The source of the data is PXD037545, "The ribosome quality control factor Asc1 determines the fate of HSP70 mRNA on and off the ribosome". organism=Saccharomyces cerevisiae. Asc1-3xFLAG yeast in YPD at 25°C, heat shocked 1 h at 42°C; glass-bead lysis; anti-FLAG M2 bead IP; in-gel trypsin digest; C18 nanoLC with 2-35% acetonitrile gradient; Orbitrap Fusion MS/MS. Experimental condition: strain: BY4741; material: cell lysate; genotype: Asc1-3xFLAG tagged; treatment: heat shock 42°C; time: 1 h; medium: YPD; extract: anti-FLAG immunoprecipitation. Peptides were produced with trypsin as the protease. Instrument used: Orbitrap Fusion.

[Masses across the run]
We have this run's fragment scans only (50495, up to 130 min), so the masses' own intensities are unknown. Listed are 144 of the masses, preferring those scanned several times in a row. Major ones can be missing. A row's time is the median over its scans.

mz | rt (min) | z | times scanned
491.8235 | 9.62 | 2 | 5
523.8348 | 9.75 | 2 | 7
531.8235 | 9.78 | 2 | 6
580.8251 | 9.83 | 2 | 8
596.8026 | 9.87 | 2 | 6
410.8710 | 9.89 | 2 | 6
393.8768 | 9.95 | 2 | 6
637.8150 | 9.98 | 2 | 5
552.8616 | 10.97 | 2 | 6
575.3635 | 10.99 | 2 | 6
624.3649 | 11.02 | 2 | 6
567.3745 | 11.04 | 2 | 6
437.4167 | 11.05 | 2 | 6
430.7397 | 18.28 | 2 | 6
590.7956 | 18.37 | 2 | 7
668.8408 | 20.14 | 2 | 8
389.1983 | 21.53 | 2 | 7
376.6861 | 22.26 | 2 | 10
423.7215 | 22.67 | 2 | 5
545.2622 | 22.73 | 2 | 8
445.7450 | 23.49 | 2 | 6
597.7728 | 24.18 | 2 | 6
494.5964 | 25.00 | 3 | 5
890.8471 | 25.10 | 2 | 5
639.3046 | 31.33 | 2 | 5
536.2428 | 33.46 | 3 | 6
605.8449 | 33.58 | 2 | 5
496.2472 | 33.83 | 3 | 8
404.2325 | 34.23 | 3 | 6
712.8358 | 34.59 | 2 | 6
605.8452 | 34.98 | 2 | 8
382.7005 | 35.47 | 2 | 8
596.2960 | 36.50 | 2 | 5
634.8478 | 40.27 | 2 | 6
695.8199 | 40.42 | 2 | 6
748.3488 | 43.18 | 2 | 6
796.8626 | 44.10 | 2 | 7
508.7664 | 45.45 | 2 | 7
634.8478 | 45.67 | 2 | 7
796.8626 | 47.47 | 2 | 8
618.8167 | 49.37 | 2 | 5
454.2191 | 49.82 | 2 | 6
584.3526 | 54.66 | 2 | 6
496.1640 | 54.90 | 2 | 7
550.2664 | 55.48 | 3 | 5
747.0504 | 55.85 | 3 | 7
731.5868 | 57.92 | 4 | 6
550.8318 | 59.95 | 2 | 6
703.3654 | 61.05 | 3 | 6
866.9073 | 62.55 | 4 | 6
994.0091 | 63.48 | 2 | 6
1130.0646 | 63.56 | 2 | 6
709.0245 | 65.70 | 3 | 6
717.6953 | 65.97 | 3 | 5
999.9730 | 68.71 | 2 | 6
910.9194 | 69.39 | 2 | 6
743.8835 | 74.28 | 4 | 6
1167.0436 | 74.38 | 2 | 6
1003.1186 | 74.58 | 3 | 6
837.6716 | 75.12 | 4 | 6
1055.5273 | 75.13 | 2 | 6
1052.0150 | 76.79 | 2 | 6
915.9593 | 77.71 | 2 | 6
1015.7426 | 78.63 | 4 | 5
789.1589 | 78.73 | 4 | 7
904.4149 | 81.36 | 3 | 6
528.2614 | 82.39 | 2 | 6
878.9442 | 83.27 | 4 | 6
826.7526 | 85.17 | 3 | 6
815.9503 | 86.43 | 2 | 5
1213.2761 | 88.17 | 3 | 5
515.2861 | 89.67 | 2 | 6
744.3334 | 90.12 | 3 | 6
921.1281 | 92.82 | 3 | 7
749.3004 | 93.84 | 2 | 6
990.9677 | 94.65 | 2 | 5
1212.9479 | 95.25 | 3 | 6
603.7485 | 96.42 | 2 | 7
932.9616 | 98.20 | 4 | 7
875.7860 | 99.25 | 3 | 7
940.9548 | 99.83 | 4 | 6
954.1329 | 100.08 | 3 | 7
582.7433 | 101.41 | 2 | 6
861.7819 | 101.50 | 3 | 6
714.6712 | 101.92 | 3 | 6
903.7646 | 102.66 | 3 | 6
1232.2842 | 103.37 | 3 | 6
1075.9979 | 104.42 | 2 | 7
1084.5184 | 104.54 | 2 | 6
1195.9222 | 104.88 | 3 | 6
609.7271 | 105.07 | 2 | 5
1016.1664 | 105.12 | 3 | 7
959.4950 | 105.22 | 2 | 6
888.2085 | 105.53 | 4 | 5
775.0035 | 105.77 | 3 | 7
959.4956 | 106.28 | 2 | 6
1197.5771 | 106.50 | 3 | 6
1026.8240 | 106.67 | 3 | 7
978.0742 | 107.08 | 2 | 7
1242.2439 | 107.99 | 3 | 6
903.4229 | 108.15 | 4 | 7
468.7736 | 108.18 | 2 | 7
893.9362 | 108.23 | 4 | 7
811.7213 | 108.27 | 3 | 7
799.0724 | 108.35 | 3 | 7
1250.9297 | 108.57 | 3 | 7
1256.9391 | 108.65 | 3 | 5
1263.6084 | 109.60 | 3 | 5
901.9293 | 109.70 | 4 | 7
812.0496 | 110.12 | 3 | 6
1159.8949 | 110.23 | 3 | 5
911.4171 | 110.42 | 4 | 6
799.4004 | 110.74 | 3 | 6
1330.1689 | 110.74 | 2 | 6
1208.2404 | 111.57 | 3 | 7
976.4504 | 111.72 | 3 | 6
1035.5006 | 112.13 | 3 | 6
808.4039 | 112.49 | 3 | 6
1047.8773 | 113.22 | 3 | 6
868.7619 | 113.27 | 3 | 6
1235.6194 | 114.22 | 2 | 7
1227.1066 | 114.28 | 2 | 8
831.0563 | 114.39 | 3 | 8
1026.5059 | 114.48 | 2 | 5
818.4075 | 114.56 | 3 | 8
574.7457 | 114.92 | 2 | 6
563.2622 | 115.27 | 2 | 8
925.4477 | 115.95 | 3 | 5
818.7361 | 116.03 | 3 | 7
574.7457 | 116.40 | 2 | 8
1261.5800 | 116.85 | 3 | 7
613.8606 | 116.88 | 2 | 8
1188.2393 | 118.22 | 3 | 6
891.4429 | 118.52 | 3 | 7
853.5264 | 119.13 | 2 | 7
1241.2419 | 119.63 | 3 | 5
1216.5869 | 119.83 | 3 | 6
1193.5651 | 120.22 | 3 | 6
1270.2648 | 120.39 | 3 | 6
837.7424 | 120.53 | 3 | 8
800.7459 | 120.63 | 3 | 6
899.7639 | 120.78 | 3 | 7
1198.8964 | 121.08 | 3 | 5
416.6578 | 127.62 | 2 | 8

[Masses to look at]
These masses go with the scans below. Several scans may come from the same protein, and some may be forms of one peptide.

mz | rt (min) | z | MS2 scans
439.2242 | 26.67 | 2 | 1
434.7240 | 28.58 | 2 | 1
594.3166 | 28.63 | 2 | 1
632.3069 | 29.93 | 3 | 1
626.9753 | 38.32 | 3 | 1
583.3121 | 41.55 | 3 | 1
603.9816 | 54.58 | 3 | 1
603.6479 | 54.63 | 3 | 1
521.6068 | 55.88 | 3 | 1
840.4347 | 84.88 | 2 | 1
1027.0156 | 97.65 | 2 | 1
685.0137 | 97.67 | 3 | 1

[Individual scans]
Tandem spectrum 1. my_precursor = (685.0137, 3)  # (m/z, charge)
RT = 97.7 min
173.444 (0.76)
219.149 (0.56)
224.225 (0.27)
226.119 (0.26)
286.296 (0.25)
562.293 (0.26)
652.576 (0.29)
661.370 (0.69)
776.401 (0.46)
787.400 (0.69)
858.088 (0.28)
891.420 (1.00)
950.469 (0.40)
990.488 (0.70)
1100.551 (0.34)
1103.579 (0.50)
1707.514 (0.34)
Identified fragments: 219.149 -> a2 | 226.119 -> int PQ | 562.293 -> b5 | 661.370 -> y5 | 776.401 -> y6 | 787.400 -> b7 | 891.420 -> y7 | 950.469 -> b8 | 990.488 -> y8 | 1103.579 -> y9
Candidate: VFSLDPQYLVDDLRPEF
Estimated confidence: 90%
From: Small ribosomal subunit protein RACK1 (ASC1, P38011)

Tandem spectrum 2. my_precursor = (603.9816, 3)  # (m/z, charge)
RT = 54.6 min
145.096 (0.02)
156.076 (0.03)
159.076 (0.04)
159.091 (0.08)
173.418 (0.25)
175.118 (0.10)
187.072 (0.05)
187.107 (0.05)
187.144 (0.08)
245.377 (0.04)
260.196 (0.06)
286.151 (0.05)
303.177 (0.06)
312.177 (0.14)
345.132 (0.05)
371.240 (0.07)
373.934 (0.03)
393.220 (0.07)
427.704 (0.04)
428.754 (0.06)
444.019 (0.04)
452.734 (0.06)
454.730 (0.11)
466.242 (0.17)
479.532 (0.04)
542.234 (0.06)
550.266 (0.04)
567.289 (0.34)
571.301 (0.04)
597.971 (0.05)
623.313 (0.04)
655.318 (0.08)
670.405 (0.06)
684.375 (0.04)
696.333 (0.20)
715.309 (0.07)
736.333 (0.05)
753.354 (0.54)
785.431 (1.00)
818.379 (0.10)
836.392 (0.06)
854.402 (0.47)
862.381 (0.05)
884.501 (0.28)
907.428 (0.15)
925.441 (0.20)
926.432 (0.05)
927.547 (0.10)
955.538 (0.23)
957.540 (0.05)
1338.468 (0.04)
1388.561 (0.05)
Identified fragments: 159.076 -> int TG | 159.091 -> imm(W) | 175.118 -> y1 | 187.072 -> int GE | 187.144 -> a2 | 286.151 -> y2-NH3 | 303.177 -> y2 | 371.240 -> b3 | 393.220 -> b6^2+ | 427.704 -> y7^2+ | 466.242 -> y3 | 550.266 -> y4-NH3 | 567.289 -> y4 | 571.301 -> int RLWD | 597.971 -> parent-NH3^3+ | 670.405 -> b5 | 696.333 -> y5 | 736.333 -> y6-NH3 | 753.354 -> y6 | 785.431 -> b6 | 836.392 -> y7-H2O | 854.402 -> y7 | 884.501 -> b7 | 907.428 -> y8-H2O | 925.441 -> y8 | 927.547 -> a8 | 955.538 -> b8
Candidate: TLRLWDVATGETYQR as its M+1 isotope
Estimated confidence: 99%
From: Small ribosomal subunit protein RACK1 (ASC1, P38011)

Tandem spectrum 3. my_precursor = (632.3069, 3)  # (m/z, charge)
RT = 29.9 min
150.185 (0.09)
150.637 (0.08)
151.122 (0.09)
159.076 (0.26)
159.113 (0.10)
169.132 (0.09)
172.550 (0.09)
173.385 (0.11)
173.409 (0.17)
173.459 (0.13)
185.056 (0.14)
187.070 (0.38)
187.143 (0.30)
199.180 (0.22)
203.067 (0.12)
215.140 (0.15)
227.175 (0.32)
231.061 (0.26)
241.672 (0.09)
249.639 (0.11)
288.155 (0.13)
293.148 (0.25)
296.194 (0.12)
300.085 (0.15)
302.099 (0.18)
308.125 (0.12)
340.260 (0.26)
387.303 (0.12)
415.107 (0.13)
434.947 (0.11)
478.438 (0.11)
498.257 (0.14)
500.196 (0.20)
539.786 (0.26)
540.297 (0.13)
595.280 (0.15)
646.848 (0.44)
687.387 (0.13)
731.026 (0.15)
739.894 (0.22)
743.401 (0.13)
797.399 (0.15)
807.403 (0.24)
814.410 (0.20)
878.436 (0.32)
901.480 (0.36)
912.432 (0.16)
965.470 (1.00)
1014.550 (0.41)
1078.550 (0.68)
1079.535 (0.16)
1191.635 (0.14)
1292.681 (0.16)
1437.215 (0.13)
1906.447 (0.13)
Identified fragments: 159.076 -> a2 | 185.056 -> int DS-H2O | 187.070 -> b2 | 187.143 -> int TI-CO | 199.180 -> int II-CO | 203.067 -> int DS | 215.140 -> int TI | 227.175 -> int II | 231.061 -> int DD | 288.155 -> int SVT | 302.099 -> b3 | 539.786 -> y10^2+ | 646.848 -> y12^2+ | 739.894 -> y14^2+ | 743.401 -> y7-CH4SO | 797.399 -> y15^2+ | 807.403 -> y7 | 878.436 -> y8 | 912.432 -> y17^2+ | 965.470 -> y9 | 1014.550 -> y10-CH4SO | 1078.550 -> y10 | 1191.635 -> y11 | 1292.681 -> y12
Candidate: ADDDSVTIISAGNDKM(+15.99)VK
Estimated confidence: 99%
From: Small ribosomal subunit protein RACK1 (ASC1, P38011)

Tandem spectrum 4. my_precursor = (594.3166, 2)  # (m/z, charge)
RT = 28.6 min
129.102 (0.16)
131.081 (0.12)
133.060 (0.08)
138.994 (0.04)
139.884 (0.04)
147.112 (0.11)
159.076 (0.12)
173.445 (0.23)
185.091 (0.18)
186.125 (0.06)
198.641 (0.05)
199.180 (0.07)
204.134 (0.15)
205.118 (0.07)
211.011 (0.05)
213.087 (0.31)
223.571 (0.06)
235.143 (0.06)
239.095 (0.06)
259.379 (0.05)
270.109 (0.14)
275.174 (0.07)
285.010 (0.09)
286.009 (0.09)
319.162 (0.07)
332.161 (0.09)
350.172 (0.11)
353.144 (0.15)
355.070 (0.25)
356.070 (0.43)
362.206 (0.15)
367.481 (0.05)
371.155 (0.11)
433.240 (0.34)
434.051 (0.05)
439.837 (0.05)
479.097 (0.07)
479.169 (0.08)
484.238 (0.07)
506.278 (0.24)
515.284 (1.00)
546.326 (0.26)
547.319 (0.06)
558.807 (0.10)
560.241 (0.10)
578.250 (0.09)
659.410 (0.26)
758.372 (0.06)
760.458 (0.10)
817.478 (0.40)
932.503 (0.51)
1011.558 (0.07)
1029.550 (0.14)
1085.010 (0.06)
Identified fragments: 129.102 -> y1-H2O | 131.081 -> a2 | 147.112 -> y1 | 159.076 -> b2 | 185.091 -> int SP | 186.125 -> y2-H2O | 204.134 -> y2 | 213.087 -> int PD | 270.109 -> int PDG | 275.174 -> y3 | 353.144 -> b4-H2O | 362.206 -> y4 | 371.155 -> b4 | 433.240 -> y5 | 484.238 -> int PDGTL | 506.278 -> y11-H2O^2+ | 515.284 -> y11^2+ | 546.326 -> y6 | 558.807 -> y12^2+ | 659.410 -> y7 | 760.458 -> y8 | 817.478 -> y9 | 932.503 -> y10 | 1011.558 -> y11-H2O | 1029.550 -> y11
Candidate: ASPDGTLIASAGK
Estimated confidence: 99%
From: Small ribosomal subunit protein RACK1 (ASC1, P38011)

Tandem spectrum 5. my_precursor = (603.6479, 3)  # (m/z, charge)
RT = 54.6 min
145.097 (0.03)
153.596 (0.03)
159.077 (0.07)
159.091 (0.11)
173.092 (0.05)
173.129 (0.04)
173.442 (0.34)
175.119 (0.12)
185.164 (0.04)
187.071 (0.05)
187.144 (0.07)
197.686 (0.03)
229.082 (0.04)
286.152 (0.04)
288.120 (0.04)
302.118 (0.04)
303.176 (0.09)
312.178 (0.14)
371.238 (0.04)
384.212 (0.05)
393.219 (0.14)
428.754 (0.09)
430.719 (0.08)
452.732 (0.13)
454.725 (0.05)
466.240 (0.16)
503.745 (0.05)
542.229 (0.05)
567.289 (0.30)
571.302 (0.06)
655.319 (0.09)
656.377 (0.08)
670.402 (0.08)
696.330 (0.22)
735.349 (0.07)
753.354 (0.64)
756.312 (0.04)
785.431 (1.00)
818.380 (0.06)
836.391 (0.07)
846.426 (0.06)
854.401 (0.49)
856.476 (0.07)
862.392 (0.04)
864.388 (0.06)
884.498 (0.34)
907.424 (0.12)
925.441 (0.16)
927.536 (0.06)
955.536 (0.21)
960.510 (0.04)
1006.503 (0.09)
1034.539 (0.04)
Identified fragments: 145.097 -> int AT-CO | 159.077 -> int TG | 159.091 -> imm(W) | 173.092 -> int AT | 175.119 -> y1 | 187.071 -> int GE | 187.144 -> a2 | 286.152 -> y2-NH3 | 288.120 -> int TGE | 303.176 -> y2 | 371.238 -> b3 | 384.212 -> b6-H2O^2+ | 393.219 -> b6^2+ | 466.240 -> y3 | 503.745 -> y9-H2O^2+ | 567.289 -> y4 | 571.302 -> int RLWD | 670.402 -> b5 | 696.330 -> y5 | 735.349 -> y6-H2O | 753.354 -> y6 | 785.431 -> b6 | 836.391 -> y7-H2O | 854.401 -> y7 | 884.498 -> b7 | 907.424 -> y8-H2O | 925.441 -> y8 | 927.536 -> a8 | 955.536 -> b8 | 1006.503 -> y9-H2O
Candidate: TLRLWDVATGETYQR
Estimated confidence: 99%
From: Small ribosomal subunit protein RACK1 (ASC1, P38011)

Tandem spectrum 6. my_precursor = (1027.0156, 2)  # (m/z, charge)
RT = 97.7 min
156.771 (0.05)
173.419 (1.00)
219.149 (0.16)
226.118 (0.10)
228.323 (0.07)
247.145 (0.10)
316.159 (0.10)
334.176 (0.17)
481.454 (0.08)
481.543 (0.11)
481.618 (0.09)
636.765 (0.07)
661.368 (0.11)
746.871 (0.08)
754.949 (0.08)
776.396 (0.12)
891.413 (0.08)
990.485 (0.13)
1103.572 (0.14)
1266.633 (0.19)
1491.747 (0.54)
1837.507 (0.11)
The same neutral mass as scan 1, in a different charge state and at about the same time. Shared peaks include scan 1's y5, y6, y7, y8 and y9.
Identified fragments: 219.149 -> a2 | 226.118 -> int PQ | 247.145 -> b2 | 334.176 -> b3 | 661.368 -> y5 | 776.396 -> y6 | 891.413 -> y7 | 990.485 -> y8 | 1103.572 -> y9 | 1266.633 -> y10 | 1491.747 -> y12
Candidate: VFSLDPQYLVDDLRPEF
Estimated confidence: 99%
From: Small ribosomal subunit protein RACK1 (ASC1, P38011)

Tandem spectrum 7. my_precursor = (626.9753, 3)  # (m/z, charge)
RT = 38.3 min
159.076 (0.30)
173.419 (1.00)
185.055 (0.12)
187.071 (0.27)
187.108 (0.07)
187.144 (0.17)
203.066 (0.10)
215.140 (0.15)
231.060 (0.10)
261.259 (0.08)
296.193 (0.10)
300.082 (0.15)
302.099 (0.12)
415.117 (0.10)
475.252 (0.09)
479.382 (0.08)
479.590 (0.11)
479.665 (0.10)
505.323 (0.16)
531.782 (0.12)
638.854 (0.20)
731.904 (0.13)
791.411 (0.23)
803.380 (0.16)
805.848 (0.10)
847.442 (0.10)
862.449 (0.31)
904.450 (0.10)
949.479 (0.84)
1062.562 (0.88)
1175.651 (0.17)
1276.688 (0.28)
Compared with scan 3, this peptide measures about 15.99 Da lighter. The peaks in common include that scan's b2 and b3. Moved by the same mass, divided by the ion's charge: scan 3's y7 to 791.411, y8 to 862.449, y9 to 949.479, y10 to 1062.562, y10^2+ to 531.782.
Identified fragments: 159.076 -> a2 | 185.055 -> int DS-H2O | 187.071 -> b2 | 187.108 -> int SV | 187.144 -> int TI-CO | 203.066 -> int DS | 215.140 -> int TI | 231.060 -> int DD | 302.099 -> b3 | 505.323 -> y4 | 531.782 -> y10^2+ | 638.854 -> y12^2+ | 731.904 -> y14^2+ | 791.411 -> y7 | 862.449 -> y8 | 904.450 -> y17^2+ | 949.479 -> y9 | 1062.562 -> y10 | 1175.651 -> y11 | 1276.688 -> y12
Candidate: ADDDSVTIISAGNDKMVK
Estimated confidence: 99%
From: Small ribosomal subunit protein RACK1 (ASC1, P38011)

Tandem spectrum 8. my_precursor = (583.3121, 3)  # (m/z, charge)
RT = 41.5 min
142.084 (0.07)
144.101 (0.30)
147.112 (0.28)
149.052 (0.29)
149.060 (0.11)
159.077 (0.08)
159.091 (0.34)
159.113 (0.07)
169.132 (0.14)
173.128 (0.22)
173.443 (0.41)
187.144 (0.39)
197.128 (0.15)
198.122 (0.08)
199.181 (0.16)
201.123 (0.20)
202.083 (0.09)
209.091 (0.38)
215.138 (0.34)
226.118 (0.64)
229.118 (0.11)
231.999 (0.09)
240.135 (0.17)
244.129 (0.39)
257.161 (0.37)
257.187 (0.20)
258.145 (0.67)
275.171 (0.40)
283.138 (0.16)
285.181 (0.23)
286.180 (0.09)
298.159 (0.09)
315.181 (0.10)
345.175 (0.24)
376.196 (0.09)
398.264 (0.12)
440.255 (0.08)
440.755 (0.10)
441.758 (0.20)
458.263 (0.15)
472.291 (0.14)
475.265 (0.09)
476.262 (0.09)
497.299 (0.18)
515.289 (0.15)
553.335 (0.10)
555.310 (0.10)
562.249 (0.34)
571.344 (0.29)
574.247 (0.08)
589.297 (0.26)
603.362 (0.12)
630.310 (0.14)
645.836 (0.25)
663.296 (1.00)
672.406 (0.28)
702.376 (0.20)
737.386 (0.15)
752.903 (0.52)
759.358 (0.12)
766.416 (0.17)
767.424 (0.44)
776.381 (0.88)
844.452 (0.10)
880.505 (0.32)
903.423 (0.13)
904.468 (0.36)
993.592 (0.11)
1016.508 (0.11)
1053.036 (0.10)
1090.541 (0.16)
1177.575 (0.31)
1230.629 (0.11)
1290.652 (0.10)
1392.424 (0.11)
Identified fragments: 147.112 -> y1 | 159.077 -> int TG | 159.091 -> imm(W) | 173.128 -> int IS-CO | 187.144 -> int TL-CO | 197.128 -> int TL-H2O | 201.123 -> int IS | 215.138 -> int TL | 226.118 -> b2-H2O | 244.129 -> b2 | 257.161 -> y2-H2O | 258.145 -> y2-NH3 | 275.171 -> y2 | 286.180 -> b5^2+ | 315.181 -> int WK | 345.175 -> b3 | 440.255 -> b4-H2O | 458.263 -> b4 | 553.335 -> b5-H2O | 562.249 -> y5 | 571.344 -> b5 | 589.297 -> y10^2+ | 645.836 -> y11^2+ | 663.296 -> y6 | 702.376 -> y12^2+ | 737.386 -> b13^2+ | 752.903 -> y13^2+ | 759.358 -> y7-NH3 | 776.381 -> y7 | 844.452 -> b7 | 904.468 -> y8 | 1090.541 -> y9 | 1177.575 -> y10 | 1290.652 -> y11
Candidate: DKTLISWKLTGDDQK
Estimated confidence: 99%
From: Small ribosomal subunit protein RACK1 (ASC1, P38011)

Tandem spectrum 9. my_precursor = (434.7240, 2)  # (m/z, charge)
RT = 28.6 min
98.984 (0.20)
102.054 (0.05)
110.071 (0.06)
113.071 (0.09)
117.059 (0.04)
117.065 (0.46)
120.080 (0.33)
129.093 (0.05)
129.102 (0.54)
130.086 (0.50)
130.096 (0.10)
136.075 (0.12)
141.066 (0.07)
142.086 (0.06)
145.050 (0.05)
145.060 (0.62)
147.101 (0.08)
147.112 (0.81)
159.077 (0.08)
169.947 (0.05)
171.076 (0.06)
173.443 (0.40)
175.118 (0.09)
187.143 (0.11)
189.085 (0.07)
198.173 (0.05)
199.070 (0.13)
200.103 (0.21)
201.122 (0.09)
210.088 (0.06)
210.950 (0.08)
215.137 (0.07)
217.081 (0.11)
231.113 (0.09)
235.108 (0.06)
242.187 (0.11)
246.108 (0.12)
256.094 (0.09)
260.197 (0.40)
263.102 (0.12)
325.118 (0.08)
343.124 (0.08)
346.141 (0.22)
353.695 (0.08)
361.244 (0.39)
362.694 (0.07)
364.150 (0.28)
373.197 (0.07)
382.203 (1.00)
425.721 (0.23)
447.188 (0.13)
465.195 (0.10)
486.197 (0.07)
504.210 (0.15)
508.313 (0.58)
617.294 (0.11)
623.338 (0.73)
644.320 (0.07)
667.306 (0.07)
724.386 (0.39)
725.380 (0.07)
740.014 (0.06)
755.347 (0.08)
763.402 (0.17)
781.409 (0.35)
Identified fragments: 120.080 -> imm(F) | 129.102 -> y1-H2O | 130.086 -> y1-NH3 | 141.066 -> int TG-H2O | 147.112 -> y1 | 159.077 -> int TG | 171.076 -> b2-H2O | 187.143 -> int LT-CO | 189.085 -> b2 | 215.137 -> int LT | 235.108 -> int DF-CO | 246.108 -> b3 | 263.102 -> int DF | 343.124 -> b4-H2O | 361.244 -> y3 | 382.203 -> y7-H2O^2+ | 425.721 -> parent-H2O^2+ | 508.313 -> y4 | 623.338 -> y5 | 763.402 -> y7-H2O | 781.409 -> y7
Candidate: STGDFLTK
Estimated confidence: 90%
Other candidates: STGDFTLK (5%)
From: Vacuolar protein sorting-associated protein 4 (VPS4, P52917)

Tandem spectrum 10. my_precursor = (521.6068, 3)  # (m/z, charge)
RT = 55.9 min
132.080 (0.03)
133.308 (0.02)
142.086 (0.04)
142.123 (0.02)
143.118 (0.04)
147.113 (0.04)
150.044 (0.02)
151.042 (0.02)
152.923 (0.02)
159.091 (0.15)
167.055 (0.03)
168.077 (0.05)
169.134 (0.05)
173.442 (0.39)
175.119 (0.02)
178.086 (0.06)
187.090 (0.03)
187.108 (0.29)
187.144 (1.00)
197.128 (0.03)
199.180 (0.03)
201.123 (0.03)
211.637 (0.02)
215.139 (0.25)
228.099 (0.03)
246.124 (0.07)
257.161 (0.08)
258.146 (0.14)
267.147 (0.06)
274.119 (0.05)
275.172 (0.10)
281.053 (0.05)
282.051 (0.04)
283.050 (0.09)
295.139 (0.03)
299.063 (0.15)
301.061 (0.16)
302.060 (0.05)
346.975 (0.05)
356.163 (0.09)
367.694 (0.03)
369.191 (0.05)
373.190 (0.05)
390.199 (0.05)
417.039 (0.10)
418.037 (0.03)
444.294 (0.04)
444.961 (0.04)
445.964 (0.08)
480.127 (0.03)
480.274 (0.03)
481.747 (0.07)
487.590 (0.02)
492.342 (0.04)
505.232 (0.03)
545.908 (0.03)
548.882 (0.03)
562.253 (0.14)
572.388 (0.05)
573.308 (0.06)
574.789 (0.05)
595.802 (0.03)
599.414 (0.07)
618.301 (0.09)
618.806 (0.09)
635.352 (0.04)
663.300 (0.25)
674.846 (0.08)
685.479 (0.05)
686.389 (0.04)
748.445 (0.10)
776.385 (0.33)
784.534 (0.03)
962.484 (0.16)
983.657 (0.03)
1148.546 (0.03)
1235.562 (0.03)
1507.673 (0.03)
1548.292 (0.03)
Relative to scan 8, the neutral mass is about 185.12 Da lighter. Shared peaks include scan 8's y1, y2, y5, y6 and y7.
Identified fragments: 147.113 -> y1 | 159.091 -> imm(W) | 187.090 -> y3-NH3^2+ | 187.144 -> a2 | 197.128 -> b2-H2O | 201.123 -> int IS | 215.139 -> b2 | 246.124 -> int SW-CO | 257.161 -> y2-H2O | 258.146 -> y2-NH3 | 274.119 -> int SW | 275.172 -> y2 | 373.190 -> int WK(+58.01) | 390.199 -> y3 | 481.747 -> y8^2+ | 505.232 -> y4 | 562.253 -> y5 | 573.308 -> int ISWK(+58.01) | 574.789 -> y9^2+ | 618.301 -> y10^2+ | 618.806 -> y10^2+ isotope | 663.300 -> y6 | 674.846 -> y11^2+ | 776.385 -> y7 | 962.484 -> y8 | 1148.546 -> y9
Candidate: TLISWK(+58.01)LTGDDQK
Estimated confidence: 75%
Other candidates: another sequence or form (25%)
From: Small ribosomal subunit protein RACK1 (ASC1, P38011), if the peptide is right

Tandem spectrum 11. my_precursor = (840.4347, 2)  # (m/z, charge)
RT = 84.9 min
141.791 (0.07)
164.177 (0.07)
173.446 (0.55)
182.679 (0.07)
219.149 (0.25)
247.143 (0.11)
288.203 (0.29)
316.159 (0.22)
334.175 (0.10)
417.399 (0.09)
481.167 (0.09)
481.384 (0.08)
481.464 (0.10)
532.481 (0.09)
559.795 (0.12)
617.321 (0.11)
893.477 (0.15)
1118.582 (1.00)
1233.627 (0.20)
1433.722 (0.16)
Against scan 6, the neutral mass is about 373.16 Da lighter. The peaks in common include that scan's b2 and b3. Moved by the same mass: that scan's y5 to 288.203 (y2 here), y8 to 617.321 (y5 here), y10 to 893.477 (y7 here), y12 to 1118.582 (y9 here).
Identified fragments: 219.149 -> a2 | 247.143 -> b2 | 288.203 -> y2 | 334.175 -> b3 | 559.795 -> y9^2+ | 617.321 -> y5 | 893.477 -> y7 | 1118.582 -> y9 | 1433.722 -> y12
Candidate: VFSLDPQYLVDDLR
Estimated confidence: 99%
From: Small ribosomal subunit protein RACK1 (ASC1, P38011)

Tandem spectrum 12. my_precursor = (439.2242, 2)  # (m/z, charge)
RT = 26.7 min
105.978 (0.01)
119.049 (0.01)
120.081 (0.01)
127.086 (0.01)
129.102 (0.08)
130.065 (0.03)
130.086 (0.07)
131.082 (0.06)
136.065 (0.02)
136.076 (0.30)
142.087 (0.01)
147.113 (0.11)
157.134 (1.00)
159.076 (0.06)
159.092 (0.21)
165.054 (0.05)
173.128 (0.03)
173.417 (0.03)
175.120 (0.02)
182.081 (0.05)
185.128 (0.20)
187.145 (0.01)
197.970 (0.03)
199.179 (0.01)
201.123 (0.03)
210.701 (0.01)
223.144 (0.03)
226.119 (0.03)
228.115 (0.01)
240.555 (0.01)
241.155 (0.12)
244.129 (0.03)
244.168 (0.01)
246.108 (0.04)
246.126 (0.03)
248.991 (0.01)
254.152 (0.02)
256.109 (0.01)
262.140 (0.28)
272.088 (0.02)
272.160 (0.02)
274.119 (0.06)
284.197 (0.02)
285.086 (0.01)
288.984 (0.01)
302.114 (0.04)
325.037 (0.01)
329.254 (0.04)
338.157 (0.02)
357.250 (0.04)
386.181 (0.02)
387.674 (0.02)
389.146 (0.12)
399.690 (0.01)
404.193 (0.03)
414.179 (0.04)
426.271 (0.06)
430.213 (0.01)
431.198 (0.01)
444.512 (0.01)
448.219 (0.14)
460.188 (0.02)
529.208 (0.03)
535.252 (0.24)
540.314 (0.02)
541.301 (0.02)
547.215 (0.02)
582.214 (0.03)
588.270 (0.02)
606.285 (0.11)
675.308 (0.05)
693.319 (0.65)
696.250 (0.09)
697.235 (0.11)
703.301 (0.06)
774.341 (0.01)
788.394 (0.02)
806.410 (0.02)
Identified fragments: 129.102 -> y1-H2O | 130.086 -> y1-NH3 | 131.082 -> int SA-CO | 147.113 -> y1 | 157.134 -> a2 | 159.076 -> int SA | 159.092 -> imm(W) | 173.128 -> int LS-CO | 185.128 -> b2 | 201.123 -> int LS | 244.129 -> y2-H2O | 244.168 -> a3 | 246.108 -> int SAS | 246.126 -> int SW-CO | 254.152 -> b3-H2O | 256.109 -> int SW-H2O | 262.140 -> y2 | 272.160 -> b3 | 274.119 -> int SW | 302.114 -> int WD | 338.157 -> y6-H2O^2+ | 389.146 -> int SWD | 431.198 -> y3-NH3 | 448.219 -> y3 | 535.252 -> y4 | 606.285 -> y5 | 675.308 -> y6-H2O | 693.319 -> y6 | 788.394 -> y7-H2O | 806.410 -> y7
Candidate: ALSASWDK
Estimated confidence: 99%
From: Small ribosomal subunit protein RACK1 (ASC1, P38011)

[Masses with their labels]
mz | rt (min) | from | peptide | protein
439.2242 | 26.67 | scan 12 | ALSASWDK | ASC1
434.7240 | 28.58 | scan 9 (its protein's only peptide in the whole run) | STGDFLTK | VPS4 (rests on one peptide)
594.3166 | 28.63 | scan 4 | ASPDGTLIASAGK | ASC1
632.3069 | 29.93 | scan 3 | ADDDSVTIISAGNDKM(+15.99)VK | ASC1
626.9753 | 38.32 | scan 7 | ADDDSVTIISAGNDKMVK | ASC1
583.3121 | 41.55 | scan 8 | DKTLISWKLTGDDQK | ASC1
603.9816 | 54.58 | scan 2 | TLRLWDVATGETYQR as its M+1 isotope | ASC1
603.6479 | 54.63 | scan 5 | TLRLWDVATGETYQR | ASC1
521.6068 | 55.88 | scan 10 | TLISWK(+58.01)LTGDDQK (uncertain) | ASC1, if the peptide is right
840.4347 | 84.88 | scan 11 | VFSLDPQYLVDDLR | ASC1
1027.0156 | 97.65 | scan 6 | VFSLDPQYLVDDLRPEF | ASC1
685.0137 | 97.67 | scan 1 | VFSLDPQYLVDDLRPEF | ASC1

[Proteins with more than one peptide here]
- Scans 1, 2, 3, 4, 5, 6, 7, 8, 11 and 12: 7 peptides of Small ribosomal subunit protein RACK1 (ASC1, P38011). These scans cover residues 39-53, 80-102, 162-179, 204-216 and 262-278 of its 319 residues. Scan 10 may belong here too.